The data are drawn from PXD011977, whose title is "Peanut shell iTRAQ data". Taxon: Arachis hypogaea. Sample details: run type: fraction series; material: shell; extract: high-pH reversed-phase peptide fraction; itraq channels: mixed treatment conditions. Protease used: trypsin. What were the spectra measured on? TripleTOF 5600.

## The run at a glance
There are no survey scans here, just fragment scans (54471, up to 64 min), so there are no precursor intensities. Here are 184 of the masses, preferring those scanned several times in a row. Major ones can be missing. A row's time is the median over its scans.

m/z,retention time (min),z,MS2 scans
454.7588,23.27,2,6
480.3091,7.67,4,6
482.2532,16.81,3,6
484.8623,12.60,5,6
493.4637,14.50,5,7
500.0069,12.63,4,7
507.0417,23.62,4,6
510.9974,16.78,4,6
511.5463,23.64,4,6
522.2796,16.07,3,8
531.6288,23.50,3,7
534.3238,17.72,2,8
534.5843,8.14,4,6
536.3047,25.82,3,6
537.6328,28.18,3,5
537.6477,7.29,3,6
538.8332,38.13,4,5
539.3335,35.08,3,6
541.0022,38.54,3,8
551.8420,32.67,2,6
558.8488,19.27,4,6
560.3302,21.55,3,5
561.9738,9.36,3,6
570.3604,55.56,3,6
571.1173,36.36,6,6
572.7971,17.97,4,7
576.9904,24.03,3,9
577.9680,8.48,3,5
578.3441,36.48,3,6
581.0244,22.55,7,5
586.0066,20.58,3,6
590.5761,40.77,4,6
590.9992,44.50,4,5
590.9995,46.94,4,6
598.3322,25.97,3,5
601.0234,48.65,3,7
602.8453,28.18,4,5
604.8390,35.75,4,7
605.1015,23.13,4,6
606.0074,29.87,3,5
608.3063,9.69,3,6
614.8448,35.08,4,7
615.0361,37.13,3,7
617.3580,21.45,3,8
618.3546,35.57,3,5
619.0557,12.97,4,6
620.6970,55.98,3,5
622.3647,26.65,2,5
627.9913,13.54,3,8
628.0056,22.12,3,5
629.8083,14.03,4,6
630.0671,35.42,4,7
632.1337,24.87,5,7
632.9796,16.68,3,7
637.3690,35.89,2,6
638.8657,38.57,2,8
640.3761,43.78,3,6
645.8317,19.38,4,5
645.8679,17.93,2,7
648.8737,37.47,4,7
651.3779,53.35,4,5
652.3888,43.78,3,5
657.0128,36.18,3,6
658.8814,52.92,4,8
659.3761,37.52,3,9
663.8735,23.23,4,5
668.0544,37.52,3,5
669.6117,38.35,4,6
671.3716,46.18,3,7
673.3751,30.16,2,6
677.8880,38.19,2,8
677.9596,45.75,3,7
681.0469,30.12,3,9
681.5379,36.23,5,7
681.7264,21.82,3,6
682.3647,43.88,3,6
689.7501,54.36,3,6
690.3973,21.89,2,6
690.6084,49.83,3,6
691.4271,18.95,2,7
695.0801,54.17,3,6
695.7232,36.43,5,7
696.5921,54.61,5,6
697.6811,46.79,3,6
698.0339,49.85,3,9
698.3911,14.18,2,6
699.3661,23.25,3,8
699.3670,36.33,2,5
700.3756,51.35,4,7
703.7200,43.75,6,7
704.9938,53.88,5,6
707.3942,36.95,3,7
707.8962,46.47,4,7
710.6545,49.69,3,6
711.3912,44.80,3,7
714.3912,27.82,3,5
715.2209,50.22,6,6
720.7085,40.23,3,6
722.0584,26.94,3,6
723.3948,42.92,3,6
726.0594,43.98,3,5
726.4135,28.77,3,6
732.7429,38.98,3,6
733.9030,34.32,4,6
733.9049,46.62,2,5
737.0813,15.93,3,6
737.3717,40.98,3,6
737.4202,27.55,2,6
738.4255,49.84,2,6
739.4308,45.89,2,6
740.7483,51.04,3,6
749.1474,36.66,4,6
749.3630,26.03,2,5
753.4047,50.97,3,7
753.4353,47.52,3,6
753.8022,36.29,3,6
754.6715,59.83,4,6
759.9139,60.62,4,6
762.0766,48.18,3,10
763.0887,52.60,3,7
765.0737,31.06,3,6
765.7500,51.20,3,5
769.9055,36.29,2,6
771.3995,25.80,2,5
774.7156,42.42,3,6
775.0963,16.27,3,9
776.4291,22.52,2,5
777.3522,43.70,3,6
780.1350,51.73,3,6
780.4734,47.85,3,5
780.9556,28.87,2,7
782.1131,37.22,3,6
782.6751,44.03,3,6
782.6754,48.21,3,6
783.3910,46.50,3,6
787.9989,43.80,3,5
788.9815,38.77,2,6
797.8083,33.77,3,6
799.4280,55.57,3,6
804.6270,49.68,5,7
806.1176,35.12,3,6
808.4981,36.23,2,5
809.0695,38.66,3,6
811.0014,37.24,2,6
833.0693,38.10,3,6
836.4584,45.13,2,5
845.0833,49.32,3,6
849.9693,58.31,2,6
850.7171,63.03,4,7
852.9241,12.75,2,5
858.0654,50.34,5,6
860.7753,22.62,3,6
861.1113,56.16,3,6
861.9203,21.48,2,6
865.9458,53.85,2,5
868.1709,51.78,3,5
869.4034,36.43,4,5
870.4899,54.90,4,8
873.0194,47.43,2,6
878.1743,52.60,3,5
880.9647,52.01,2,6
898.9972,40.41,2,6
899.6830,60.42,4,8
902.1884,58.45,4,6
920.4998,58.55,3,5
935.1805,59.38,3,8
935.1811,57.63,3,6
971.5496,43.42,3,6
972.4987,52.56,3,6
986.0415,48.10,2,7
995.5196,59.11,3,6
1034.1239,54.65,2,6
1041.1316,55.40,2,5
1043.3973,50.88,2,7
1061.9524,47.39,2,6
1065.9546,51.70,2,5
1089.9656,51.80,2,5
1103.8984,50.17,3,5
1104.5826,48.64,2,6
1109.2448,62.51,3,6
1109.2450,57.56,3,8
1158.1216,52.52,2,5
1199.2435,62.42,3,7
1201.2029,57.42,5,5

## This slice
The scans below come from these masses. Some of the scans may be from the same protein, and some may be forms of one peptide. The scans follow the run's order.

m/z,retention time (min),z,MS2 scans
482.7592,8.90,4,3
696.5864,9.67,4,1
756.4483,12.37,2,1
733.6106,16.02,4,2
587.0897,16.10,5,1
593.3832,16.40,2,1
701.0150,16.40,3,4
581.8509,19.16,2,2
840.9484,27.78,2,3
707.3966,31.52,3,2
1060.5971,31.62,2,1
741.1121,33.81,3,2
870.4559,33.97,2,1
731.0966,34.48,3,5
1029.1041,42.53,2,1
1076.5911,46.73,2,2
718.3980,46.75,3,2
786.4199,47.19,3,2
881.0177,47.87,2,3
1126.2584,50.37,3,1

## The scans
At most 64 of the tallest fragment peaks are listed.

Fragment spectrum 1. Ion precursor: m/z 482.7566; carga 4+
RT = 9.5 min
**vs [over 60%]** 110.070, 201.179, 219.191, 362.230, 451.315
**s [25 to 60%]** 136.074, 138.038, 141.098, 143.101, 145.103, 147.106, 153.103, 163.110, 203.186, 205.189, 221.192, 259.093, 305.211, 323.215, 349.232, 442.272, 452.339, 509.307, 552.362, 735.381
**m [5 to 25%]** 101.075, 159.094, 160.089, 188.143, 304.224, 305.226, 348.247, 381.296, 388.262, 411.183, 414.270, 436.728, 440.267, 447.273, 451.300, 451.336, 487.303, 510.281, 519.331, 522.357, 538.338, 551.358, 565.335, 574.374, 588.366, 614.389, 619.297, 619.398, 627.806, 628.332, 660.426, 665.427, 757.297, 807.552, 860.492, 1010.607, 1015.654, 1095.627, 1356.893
ID: no peptide assigned

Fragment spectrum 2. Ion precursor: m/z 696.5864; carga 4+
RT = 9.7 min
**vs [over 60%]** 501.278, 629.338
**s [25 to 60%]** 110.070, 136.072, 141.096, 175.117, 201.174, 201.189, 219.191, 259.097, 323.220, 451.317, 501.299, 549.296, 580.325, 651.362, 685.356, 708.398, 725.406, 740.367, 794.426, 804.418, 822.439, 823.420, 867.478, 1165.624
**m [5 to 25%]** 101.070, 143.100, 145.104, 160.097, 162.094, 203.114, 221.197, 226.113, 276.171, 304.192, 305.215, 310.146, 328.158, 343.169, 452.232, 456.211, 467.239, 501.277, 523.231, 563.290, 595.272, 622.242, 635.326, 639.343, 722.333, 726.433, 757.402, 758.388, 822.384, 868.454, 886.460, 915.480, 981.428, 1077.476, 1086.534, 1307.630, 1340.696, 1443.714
ID: RFYLAGNPEEEHPETQQQQPQTR, 90%
Labelled peaks: 501.278 = y4; 629.338 = y5; 175.117 = y1; 822.439 = b7; 651.362 = b5; 580.325 = b4; 110.070 = imm(H); 740.367 = y6-NH3; 804.418 = b7-H2O; 456.211 = int. PETQ; 276.171 = y2; 722.333 = b12 2+; 101.070 = imm(Q); 467.239 = b3; 757.402 = y6; 563.290 = b4-NH3

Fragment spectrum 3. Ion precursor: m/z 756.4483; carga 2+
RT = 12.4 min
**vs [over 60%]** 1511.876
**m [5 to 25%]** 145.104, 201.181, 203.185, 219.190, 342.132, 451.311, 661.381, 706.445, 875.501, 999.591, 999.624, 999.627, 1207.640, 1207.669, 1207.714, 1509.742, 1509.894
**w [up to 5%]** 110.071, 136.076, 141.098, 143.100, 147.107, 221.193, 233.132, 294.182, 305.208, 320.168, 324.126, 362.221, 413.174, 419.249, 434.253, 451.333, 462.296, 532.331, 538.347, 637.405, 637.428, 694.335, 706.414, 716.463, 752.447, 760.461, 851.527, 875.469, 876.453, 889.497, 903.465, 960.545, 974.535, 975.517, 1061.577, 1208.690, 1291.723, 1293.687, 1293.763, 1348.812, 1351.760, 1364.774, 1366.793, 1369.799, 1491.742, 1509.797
ID: (+304.21)-GGLEVDVSK(+304.21), 90%
Labelled peaks: 1511.876 = parent; 661.381 = b4; 451.311 = y1; 538.347 = y2; 532.331 = b3; 760.461 = b5; 875.469 = b6; 752.447 = y4; 974.535 = b7; 419.249 = b2; 1061.577 = b8; 851.527 = y5; 637.428 = y3

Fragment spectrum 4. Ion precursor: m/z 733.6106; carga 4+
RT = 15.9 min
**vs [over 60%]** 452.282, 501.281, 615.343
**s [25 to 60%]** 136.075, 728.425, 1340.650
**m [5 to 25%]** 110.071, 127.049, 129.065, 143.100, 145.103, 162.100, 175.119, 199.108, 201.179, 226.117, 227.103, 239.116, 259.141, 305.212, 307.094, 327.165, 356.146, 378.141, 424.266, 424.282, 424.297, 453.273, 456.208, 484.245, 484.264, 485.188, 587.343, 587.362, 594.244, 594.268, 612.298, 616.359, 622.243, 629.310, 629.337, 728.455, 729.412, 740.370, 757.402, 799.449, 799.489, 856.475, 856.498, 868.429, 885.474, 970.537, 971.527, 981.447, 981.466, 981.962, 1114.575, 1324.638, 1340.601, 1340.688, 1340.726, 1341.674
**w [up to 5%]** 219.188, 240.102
Against scan 2, the neutral mass is about 148.10 Da heavier. Recurring here: that scan's y1, y4, y5 and y6. Moved by the same mass: scan 2's b3 to 615.343 (b2 here), b4 to 728.425 (b3 here), b7 to 970.537 (b6 here).
ID: (+304.21)-FYLAGNPEEEHPETQQQQPQTR, 99%
Labelled peaks: 615.343 = b2; 452.282 = b1; 501.281 = y4; 728.425 = b3; 1340.650 = y11; 136.075 = imm(Y); 110.071 = imm(H); 757.402 = y6; 587.343 = a2; 629.337 = y5; 227.103 = int. PE; 199.108 = int. PE-CO; 970.537 = b6; 484.245 = y4-NH3; 424.282 = a1; 175.119 = y1; 856.498 = b5; 305.212 = tag ion; 356.146 = int. PEE; 740.370 = y6-NH3; 485.188 = int. PEEE; 456.208 = int. PETQ; 1114.575 = y9; 868.429 = y7-NH3; 327.165 = int. PQT; 226.117 = int. QP; 129.065 = int. AG; 981.447 = y16 2+; 259.141 = y2-NH3

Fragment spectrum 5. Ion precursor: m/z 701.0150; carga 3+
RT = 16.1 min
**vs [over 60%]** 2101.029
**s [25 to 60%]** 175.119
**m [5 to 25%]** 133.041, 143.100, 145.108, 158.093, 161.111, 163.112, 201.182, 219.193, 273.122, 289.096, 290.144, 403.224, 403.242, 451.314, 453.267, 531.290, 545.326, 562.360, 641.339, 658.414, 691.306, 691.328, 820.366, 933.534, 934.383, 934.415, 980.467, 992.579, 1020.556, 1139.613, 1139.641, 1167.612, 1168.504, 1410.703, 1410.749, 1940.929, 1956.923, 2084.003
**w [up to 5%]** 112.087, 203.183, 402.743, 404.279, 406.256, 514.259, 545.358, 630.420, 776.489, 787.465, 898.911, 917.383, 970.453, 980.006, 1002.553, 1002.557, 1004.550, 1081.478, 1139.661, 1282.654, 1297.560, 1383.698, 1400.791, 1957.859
ID: (+304.21)-TRLEESFNEC(+57.02)QLDR, 99%
Labelled peaks: 2101.029 = parent; 175.119 = y1; 641.339 = b8 2+; 820.366 = y6; 934.415 = y7; 691.328 = y5; 1020.556 = b6; 933.534 = b5; 545.326 = b2-NH3; 658.414 = b3-NH3; 531.290 = y4; 1410.703 = b9; 1167.612 = b7; 273.122 = y2-NH3; 1139.641 = a7; 403.224 = y3; 290.144 = y2; 133.041 = imm(C(cam)); 289.096 = int. C(+57.02)Q; 562.360 = b2; 1168.504 = y9; 158.093 = y1-NH3; 787.465 = b4-NH3; 514.259 = y4-NH3; 1297.560 = y10; 1081.478 = y8; 917.383 = y7-NH3; 112.087 = imm(R-NH3); 406.256 = b1; 1002.553 = b6-H2O; 402.743 = b4 2+

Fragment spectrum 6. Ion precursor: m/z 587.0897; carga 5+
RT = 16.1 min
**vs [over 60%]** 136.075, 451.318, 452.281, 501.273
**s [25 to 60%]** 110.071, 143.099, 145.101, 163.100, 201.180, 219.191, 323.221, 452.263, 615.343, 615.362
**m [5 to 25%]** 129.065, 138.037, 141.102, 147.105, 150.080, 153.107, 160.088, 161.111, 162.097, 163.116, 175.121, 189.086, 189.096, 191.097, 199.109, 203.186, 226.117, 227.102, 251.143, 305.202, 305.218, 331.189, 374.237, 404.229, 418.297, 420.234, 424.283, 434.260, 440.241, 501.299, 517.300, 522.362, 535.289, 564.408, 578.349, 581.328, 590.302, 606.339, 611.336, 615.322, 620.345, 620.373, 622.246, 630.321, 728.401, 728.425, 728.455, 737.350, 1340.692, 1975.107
Same neutral mass as scan 4, at another charge and at about the same time. Shared peaks include scan 4's b1, b2, b3, y1 and y4.
ID: (+304.21)-FYLAGNPEEEHPETQQQQPQTR, 90%
Labelled peaks: 501.273 = y4; 452.281 = b1; 136.075 = imm(Y); 615.343 = b2; 110.071 = imm(H); 175.121 = y1; 622.246 = int. PEEEH; 404.229 = y3; 251.143 = y4 2+; 728.425 = b3; 611.336 = y5-H2O; 424.283 = a1

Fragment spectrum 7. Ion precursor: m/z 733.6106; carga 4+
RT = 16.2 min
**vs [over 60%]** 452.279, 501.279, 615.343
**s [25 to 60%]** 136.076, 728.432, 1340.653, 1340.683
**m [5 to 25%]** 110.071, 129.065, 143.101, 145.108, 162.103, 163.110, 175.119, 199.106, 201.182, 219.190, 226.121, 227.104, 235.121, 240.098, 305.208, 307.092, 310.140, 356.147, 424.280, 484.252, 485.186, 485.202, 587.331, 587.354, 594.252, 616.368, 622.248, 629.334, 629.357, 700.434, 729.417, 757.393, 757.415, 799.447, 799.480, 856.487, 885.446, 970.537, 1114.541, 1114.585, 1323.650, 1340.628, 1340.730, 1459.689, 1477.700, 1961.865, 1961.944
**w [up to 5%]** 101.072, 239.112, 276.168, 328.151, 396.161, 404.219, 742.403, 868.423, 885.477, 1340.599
The same precursor as scan 4 and at about the same time. Shared peaks include that scan's b3, b5, b6, y1, y4, y5, y6 and y11.
ID: (+304.21)-FYLAGNPEEEHPETQQQQPQTR, 99%
Labelled peaks: 615.343 = b2; 452.279 = b1; 501.279 = y4; 728.432 = b3; 1340.653 = y11; 136.076 = imm(Y); 110.071 = imm(H); 856.487 = b5; 227.104 = int. PE; 587.354 = a2; 629.334 = y5; 424.280 = a1; 622.248 = int. PEEEH; 199.106 = int. PE-CO; 970.537 = b6; 484.252 = y4-NH3; 1961.865 = y16; 175.119 = y1; 885.446 = y7; 356.147 = int. PEE; 799.480 = b4; 757.393 = y6; 1477.700 = y12; 700.434 = a3; 485.186 = int. PEEE; 1323.650 = y11-NH3; 1114.541 = y9; 129.065 = int. AG; 1459.689 = y12-H2O; 310.140 = int. PET-H2O; 328.151 = int. PET; 868.423 = y7-NH3; 101.072 = imm(Q); 404.219 = y3; 276.168 = y2

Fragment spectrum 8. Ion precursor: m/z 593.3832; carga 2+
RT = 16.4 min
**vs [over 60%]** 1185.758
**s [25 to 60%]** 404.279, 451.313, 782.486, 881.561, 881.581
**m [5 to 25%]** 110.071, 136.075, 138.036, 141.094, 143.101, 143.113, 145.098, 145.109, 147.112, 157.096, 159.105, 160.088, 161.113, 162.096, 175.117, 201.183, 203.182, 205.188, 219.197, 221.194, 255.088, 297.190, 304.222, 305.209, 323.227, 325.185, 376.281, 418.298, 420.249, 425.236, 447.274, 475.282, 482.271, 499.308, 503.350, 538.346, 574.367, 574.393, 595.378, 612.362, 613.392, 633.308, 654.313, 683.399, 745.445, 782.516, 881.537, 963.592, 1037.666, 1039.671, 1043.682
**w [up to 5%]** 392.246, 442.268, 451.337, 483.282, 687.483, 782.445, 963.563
ID: (+304.21)-VVAIGPGIR, 60%
Labelled peaks: 1185.758 = parent; 782.486 = y8; 404.279 = b1; 175.117 = y1; 503.350 = b2; 499.308 = y5; 574.393 = b3; 376.281 = a1; 482.271 = y5-NH3; 687.483 = b4

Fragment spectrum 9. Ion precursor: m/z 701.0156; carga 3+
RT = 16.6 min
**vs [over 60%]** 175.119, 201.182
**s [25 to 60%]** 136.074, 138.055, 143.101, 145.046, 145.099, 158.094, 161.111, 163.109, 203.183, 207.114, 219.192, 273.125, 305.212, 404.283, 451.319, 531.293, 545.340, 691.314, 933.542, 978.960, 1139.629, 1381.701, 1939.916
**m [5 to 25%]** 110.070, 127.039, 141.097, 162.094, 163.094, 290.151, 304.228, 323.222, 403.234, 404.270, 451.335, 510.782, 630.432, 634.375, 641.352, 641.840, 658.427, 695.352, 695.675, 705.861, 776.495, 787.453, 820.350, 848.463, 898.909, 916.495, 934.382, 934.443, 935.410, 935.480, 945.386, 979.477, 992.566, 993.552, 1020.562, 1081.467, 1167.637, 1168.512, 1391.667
Same precursor as scan 5. Shared peaks include that scan's y1, y2, y3, y4, y5, y6, y8 and y9.
ID: (+304.21)-TRLEESFNEC(+57.02)QLDR, 99%
Labelled peaks: 175.119 = y1; 691.314 = y5; 305.212 = tag ion; 933.542 = b5; 158.094 = y1-NH3; 273.125 = y2-NH3; 545.340 = b2-NH3; 531.293 = y4; 290.151 = y2; 510.782 = b6 2+; 787.453 = b4-NH3; 1081.467 = y8; 1168.512 = y9; 1167.637 = b7; 992.566 = a6; 695.352 = parent-NH3 3+; 705.861 = b9 2+; 658.427 = b3-NH3; 916.495 = b5-NH3; 641.352 = b8 2+; 403.234 = y3; 1020.562 = b6; 820.350 = y6

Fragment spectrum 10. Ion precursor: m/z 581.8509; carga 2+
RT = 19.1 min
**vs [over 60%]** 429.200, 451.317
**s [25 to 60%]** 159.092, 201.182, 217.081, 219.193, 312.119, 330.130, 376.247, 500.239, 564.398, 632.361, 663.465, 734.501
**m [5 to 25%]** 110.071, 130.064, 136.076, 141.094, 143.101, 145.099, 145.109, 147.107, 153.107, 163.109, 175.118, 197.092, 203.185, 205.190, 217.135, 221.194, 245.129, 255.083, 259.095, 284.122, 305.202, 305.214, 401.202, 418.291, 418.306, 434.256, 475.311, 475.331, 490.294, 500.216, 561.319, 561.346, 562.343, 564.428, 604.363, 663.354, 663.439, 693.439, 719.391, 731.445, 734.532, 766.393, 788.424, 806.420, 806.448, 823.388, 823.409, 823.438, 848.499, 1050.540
ID: (+42.01)-ATDVAVLK(+304.21), 99%
Labelled peaks: 451.317 = y1; 429.200 = b4; 564.398 = y2; 330.130 = b3; 500.239 = b5; 312.119 = b3-H2O; 734.501 = y4; 663.465 = y3; 197.092 = b2-H2O; 401.202 = a4; 305.214 = tag ion

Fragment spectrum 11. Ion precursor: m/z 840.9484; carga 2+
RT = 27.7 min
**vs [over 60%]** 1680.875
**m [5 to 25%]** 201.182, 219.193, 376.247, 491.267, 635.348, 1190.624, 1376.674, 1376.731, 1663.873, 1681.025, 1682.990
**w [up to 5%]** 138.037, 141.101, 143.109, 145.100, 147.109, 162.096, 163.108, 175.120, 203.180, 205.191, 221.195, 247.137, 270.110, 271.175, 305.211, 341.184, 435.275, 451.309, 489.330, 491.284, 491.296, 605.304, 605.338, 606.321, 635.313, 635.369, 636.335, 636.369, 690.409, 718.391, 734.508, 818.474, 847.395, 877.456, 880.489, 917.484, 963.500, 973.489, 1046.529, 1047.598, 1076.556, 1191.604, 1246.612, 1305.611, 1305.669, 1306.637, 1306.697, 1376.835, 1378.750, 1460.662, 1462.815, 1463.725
ID: (+304.21)-ADNIVNDAEFIR, 99%
Labelled peaks: 1680.875 = parent; 1376.674 = b10-NH3; 1190.624 = y10; 635.348 = y5; 376.247 = b1; 963.500 = y8; 491.284 = b2; 305.211 = tag ion; 175.120 = y1; 1046.529 = b7; 435.275 = y3; 718.391 = b4; 1246.612 = b9; 1076.556 = y9; 1305.669 = y11; 271.175 = y2-NH3; 690.409 = a4; 847.395 = y7-NH3

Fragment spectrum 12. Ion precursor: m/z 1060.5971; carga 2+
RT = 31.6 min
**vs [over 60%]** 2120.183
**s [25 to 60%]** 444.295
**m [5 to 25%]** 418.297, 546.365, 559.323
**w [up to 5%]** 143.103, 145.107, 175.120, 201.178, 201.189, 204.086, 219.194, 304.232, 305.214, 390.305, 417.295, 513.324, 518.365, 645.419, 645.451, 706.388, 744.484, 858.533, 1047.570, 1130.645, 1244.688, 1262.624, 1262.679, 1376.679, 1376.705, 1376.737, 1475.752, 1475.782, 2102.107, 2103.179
ID: (+304.21)-IQVVNSQGNAVFN(+0.98)GVLR, 99%
Labelled peaks: 2120.183 = parent; 444.295 = y4; 418.297 = b1; 546.365 = b2; 559.323 = y5; 645.419 = b3; 175.120 = y1; 1475.752 = y14; 1376.679 = y13; 305.214 = tag ion; 744.484 = b4; 706.388 = y6; 858.533 = b5; 390.305 = a1; 1244.688 = b9; 1047.570 = y10; 518.365 = a2; 1130.645 = b8; 1262.624 = y12

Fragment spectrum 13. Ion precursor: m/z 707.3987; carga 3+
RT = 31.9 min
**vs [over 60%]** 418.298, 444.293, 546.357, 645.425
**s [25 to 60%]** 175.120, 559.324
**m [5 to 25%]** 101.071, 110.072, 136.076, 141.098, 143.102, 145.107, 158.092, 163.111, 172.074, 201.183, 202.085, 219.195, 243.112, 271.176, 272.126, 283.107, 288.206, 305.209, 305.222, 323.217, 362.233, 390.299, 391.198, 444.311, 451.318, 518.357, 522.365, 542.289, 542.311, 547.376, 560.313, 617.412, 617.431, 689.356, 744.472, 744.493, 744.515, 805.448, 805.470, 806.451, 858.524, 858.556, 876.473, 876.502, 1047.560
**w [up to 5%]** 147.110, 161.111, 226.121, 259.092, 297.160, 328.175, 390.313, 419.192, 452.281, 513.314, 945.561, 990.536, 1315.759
The same neutral mass as scan 12, in a different charge state and at about the same time. Shared peaks include that scan's b2, b3, b4, b5, y1, y4, y5 and y10.
ID: (+304.21)-IQVVNSQGNAVFN(+0.98)GVLR, 99%
Labelled peaks: 546.357 = b2; 645.425 = b3; 444.293 = y4; 418.298 = b1; 559.324 = y5; 175.120 = y1; 744.493 = b4; 1047.560 = y10; 858.524 = b5; 271.176 = y2-NH3; 158.092 = y1-NH3; 876.502 = y8; 617.431 = a3; 518.357 = a2; 542.289 = y5-NH3; 172.074 = int. GN; 390.299 = a1; 288.206 = y2; 806.451 = y7 isotope; 272.126 = int. N(+0.98)GV; 689.356 = y6-NH3; 805.448 = y7; 101.071 = imm(Q); 990.536 = y9; 419.192 = int. VFN(+0.98)G; 945.561 = b6

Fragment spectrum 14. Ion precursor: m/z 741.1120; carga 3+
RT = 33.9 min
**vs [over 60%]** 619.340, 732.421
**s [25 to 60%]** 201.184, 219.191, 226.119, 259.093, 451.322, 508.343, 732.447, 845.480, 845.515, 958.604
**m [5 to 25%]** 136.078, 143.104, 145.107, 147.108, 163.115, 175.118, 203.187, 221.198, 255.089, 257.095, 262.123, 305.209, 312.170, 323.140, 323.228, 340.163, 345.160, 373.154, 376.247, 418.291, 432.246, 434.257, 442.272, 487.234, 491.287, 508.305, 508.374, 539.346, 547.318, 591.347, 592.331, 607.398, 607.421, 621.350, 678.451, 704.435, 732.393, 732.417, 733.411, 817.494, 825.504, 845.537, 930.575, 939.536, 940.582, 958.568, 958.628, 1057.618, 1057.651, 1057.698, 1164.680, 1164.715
ID: (+304.21)-EGQILLVPQNFAVGK(+304.21), 99%
Labelled peaks: 619.340 = b3; 732.421 = b4; 845.515 = b5; 958.604 = b6; 508.343 = y2; 451.322 = y1; 678.451 = y4; 340.163 = int. PQN; 487.234 = int. PQNF; 1057.651 = b7; 434.257 = b1; 607.398 = y3; 1164.680 = y8; 491.287 = b2; 940.582 = b6-H2O; 591.347 = a3; 825.504 = y5

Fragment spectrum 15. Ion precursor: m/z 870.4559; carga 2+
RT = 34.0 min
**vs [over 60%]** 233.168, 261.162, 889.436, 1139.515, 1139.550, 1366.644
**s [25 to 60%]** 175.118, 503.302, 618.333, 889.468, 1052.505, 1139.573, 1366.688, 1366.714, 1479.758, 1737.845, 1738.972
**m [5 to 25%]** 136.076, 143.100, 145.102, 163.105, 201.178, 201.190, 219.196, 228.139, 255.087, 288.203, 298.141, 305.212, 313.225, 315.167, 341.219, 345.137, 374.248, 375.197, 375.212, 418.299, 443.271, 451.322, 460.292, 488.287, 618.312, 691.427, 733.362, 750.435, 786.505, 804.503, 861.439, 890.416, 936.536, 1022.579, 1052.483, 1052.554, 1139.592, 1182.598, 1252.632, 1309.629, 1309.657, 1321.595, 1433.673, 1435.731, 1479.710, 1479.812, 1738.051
ID: LFIGGLSYGVDDQSLR, 99%
Labelled peaks: 1366.644 = y13; 233.168 = a2; 261.162 = b2; 1139.550 = y10; 889.436 = y8; 503.302 = y4; 1052.505 = y9; 175.118 = y1; 1479.758 = y14; 733.362 = y6; 618.312 = y5; 460.292 = a5; 1309.629 = y12; 488.287 = b5; 341.219 = int. IGGL; 288.203 = y2; 1252.632 = y11; 861.439 = parent-H2O 2+; 136.076 = imm(Y); 315.167 = int. GGLS; 374.248 = b3

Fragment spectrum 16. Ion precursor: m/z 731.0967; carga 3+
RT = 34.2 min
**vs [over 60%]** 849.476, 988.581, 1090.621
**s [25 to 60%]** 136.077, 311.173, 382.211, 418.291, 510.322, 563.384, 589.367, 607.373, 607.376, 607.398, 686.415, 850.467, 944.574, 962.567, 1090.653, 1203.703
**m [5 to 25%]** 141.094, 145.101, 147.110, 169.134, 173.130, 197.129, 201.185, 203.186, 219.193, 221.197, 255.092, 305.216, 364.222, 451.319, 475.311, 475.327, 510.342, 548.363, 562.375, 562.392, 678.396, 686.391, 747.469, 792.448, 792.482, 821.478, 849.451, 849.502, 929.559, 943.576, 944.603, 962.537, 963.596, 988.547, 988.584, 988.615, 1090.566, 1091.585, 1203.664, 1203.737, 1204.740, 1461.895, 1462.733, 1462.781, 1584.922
ID: no reliable match

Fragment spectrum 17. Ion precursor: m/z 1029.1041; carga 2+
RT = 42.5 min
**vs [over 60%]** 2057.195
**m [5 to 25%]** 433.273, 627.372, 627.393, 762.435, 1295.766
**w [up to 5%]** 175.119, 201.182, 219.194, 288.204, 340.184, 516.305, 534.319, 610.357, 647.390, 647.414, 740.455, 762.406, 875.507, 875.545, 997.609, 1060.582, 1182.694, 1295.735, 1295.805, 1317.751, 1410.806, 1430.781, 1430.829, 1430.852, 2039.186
ID: (+304.21)-QTLDLGQSGLIPLEIR, 99%
Labelled peaks: 2057.195 = parent; 762.435 = b4; 433.273 = b1; 627.372 = y5; 1295.766 = y12; 288.204 = y2; 1182.694 = y11; 997.609 = y9; 175.119 = y1; 1410.806 = y13; 1430.829 = b11; 1317.751 = b10; 875.507 = b5; 534.319 = b2; 516.305 = b2-H2O; 610.357 = y5-NH3; 647.414 = b3; 740.455 = y6; 1060.582 = b7

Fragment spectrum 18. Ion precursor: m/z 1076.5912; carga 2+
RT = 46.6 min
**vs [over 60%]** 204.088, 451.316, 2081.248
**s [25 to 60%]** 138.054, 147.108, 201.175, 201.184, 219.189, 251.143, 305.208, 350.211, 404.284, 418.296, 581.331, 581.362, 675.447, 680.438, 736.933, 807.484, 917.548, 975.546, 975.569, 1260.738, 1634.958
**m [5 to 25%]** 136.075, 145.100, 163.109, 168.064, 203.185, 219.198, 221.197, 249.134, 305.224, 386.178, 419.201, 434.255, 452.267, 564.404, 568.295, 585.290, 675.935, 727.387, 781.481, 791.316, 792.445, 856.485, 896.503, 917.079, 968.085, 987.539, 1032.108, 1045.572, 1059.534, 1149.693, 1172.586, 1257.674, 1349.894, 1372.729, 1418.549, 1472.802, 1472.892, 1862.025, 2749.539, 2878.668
ID: (+304.21)-LYVTNSLFSAWDK(+304.21), 98%
Labelled peaks: 451.316 = y1; 418.296 = b1; 680.438 = b3; 581.362 = b2; 136.075 = imm(Y); 781.481 = b4; 1257.674 = y8

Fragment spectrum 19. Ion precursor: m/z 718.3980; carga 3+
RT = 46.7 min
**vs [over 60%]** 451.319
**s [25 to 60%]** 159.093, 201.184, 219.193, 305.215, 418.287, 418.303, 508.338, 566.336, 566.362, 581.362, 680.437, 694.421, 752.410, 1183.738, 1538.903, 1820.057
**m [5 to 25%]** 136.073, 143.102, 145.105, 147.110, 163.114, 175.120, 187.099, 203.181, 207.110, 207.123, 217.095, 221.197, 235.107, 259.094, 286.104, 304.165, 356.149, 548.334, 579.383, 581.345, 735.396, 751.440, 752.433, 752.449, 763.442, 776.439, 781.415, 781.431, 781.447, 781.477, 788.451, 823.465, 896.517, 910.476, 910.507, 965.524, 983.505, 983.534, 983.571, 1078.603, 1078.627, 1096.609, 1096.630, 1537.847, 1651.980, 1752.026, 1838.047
Against scan 18, this peptide measures about 1.00 Da heavier. The peaks in common include scan 18's b1, b2, b3, b4 and y1.
ID: (+304.21)-LYVTN(+0.98)SLFSAWDK(+304.21), 99%
Labelled peaks: 451.319 = y1; 418.303 = b1; 566.336 = y2; 581.362 = b2; 159.093 = imm(W); 680.437 = b3; 305.215 = tag ion; 752.433 = y3; 965.524 = b6-H2O; 896.517 = b5; 136.073 = imm(Y); 910.507 = y5; 983.534 = b6; 1078.603 = b7-H2O; 781.477 = b4; 735.396 = y3-NH3; 548.334 = y2-H2O; 823.465 = y4; 1096.609 = b7

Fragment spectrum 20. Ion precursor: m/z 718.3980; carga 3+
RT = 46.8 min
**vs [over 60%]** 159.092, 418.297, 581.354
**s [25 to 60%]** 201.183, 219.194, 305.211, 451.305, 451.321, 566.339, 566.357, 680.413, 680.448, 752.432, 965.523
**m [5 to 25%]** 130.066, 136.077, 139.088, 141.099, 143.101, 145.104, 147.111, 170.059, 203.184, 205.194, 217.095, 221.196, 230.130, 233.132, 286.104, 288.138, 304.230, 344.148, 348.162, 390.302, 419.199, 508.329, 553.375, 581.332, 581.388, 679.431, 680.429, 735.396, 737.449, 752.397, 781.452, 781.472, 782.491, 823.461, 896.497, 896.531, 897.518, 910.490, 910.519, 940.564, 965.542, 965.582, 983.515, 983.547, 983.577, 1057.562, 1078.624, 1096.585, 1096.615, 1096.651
Same precursor as scan 19 and at about the same time. Shared peaks include that scan's b5, b6, b7, y1, y2, y3, y4 and y5.
ID: (+304.21)-LYVTN(+0.98)SLFSAWDK(+304.21), 99%
Labelled peaks: 418.297 = b1; 159.092 = imm(W); 581.354 = b2; 566.339 = y2; 451.321 = y1; 752.432 = y3; 305.211 = tag ion; 965.523 = b6-H2O; 983.547 = b6; 823.461 = y4; 781.472 = b4; 136.077 = imm(Y); 1078.624 = b7-H2O; 680.429 = b3; 1096.615 = b7; 735.396 = y3-NH3; 390.302 = a1; 896.497 = b5; 1057.562 = y6; 910.490 = y5; 553.375 = a2

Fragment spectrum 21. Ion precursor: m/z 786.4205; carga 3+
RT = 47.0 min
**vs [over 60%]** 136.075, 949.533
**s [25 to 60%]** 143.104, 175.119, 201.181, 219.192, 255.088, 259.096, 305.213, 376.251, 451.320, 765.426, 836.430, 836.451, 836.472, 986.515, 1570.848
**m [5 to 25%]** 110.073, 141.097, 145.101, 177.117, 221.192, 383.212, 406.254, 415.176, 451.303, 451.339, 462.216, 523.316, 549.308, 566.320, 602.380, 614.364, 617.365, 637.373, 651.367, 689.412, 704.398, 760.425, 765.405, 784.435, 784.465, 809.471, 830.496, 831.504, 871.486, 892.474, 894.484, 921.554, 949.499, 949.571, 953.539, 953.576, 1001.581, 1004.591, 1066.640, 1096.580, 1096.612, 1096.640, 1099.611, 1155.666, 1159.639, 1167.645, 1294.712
ID: (+304.21)-AFQNAIFYLNSFADK(+304.21), 90%
Labelled peaks: 136.075 = imm(Y); 949.533 = b6; 451.320 = y1; 376.251 = b1; 836.451 = b5; 305.213 = tag ion; 765.426 = b4; 651.367 = b3; 1096.612 = b7; 637.373 = y3; 523.316 = b2; 921.554 = a6; 784.465 = y4; 871.486 = y5; 549.308 = y2-NH3

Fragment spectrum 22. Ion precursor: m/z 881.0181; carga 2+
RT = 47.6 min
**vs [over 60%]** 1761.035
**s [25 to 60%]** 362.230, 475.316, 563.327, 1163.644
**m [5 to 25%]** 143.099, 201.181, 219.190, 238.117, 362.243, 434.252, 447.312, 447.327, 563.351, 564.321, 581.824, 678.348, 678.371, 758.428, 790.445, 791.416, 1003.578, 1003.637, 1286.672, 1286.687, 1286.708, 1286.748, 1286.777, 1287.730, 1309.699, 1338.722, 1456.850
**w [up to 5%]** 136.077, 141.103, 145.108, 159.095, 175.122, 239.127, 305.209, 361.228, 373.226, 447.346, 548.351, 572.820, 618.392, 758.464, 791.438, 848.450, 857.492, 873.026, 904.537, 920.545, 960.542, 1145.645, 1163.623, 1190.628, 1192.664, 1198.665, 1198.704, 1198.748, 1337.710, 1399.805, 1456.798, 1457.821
ID: (+304.21)-GIPADVLIN(+0.98)AFGLR, 99%
Labelled peaks: 475.316 = b2; 563.327 = y5; 362.230 = b1; 1286.708 = y12; 447.327 = a2; 678.348 = y6; 1003.578 = y9; 758.428 = b5; 305.209 = tag ion; 904.537 = y8; 175.122 = y1; 791.438 = y7; 857.492 = b6; 1456.798 = b12-NH3; 1399.805 = y13; 1198.704 = b9

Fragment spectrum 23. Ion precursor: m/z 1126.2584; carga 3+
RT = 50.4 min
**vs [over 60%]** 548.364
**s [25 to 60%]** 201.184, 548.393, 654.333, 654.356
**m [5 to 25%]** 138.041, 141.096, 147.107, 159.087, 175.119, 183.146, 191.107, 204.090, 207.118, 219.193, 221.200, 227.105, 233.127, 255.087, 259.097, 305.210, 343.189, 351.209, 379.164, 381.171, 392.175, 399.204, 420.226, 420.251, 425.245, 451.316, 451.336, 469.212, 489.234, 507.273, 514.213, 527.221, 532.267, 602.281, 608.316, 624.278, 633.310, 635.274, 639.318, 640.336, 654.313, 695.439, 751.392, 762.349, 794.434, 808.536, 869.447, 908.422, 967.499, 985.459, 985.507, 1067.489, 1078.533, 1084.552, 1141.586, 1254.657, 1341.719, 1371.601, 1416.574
ID: (+304.21)-DSFPFSVGLSSDEGPISAGSNNVLFPK(+304.21), 90%
Labelled peaks: 548.364 = y2; 654.333 = b3; 695.439 = y3; 985.507 = b6; 808.536 = y4; 507.273 = b2; 451.316 = y1; 1254.657 = b9; 1341.719 = b10; 1141.586 = b8; 751.392 = b4; 967.499 = b6-H2O; 305.210 = tag ion; 1084.552 = b7

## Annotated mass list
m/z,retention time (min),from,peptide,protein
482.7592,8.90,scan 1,unknown,-
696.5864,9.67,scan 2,RFYLAGNPEEEHPETQQQQPQTR,Cupin type-1 domain-containing protein (A0A445AEY9)
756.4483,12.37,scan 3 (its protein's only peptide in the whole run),(+304.21)-GGLEVDVSK(+304.21),Histone acetyltransferase (A0A445DWM3) (rests on one peptide)
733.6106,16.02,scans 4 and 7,(+304.21)-FYLAGNPEEEHPETQQQQPQTR,Cupin type-1 domain-containing protein (A0A445AEY9)
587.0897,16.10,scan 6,(+304.21)-FYLAGNPEEEHPETQQQQPQTR,Cupin type-1 domain-containing protein (A0A445AEY9)
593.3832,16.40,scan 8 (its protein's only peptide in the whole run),(+304.21)-VVAIGPGIR (uncertain),"Protein groES (A0A445B2D9), if the peptide is right (rests on one peptide)"
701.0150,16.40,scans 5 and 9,(+304.21)-TRLEESFNEC(+57.02)QLDR,Cupin type-1 domain-containing protein (A0A445AEY9)
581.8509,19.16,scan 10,(+42.01)-ATDVAVLK(+304.21),Selenium-binding protein (A0A445AAR7)
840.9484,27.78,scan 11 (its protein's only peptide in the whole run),(+304.21)-ADNIVNDAEFIR,AB hydrolase-1 domain-containing protein (A0A444ZMU5) (rests on one peptide)
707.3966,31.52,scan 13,(+304.21)-IQVVNSQGNAVFN(+0.98)GVLR,Cupin type-1 domain-containing protein (A0A445AEY9)
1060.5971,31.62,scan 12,(+304.21)-IQVVNSQGNAVFN(+0.98)GVLR,Cupin type-1 domain-containing protein (A0A445AEY9)
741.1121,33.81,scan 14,(+304.21)-EGQILLVPQNFAVGK(+304.21),Cupin type-1 domain-containing protein (A0A445AEY9)
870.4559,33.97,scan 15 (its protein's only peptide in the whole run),LFIGGLSYGVDDQSLR,RRM domain-containing protein (A0A445DKG9) (rests on one peptide)
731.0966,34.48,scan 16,unknown,-
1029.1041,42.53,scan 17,(+304.21)-QTLDLGQSGLIPLEIR,Selenium-binding protein (A0A445AAR7)
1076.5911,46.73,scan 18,(+304.21)-LYVTNSLFSAWDK(+304.21),Selenium-binding protein (A0A445AAR7)
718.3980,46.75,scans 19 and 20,(+304.21)-LYVTN(+0.98)SLFSAWDK(+304.21),Selenium-binding protein (A0A445AAR7)
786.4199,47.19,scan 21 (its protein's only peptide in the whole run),(+304.21)-AFQNAIFYLNSFADK(+304.21),Pectate lyase superfamily protein domain-containing protein (A0A444YJ72) (rests on one peptide)
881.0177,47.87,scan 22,(+304.21)-GIPADVLIN(+0.98)AFGLR,Cupin type-1 domain-containing protein (A0A445AEY9)
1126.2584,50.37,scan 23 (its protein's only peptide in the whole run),(+304.21)-DSFPFSVGLSSDEGPISAGSNNVLFPK(+304.21),Heat shock 70 kDa protein (A0A445EWY8) (rests on one peptide)

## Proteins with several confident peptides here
- Scans 2, 4, 5, 6, 7, 9, 12, 13, 14 and 22: 6 peptides of Cupin type-1 domain-containing protein (Ahy_B02g058604, A0A445AEY9). These scans cover residues 24-37, 196-218, 515-546 and 575-588 of its 620 residues.
- Scans 10, 17, 18, 19 and 20: 3 peptides of Selenium-binding protein (Ahy_B03g068764, A0A445AAR7). These scans cover residues 2-9, 261-276 and 421-433 of its 494 residues.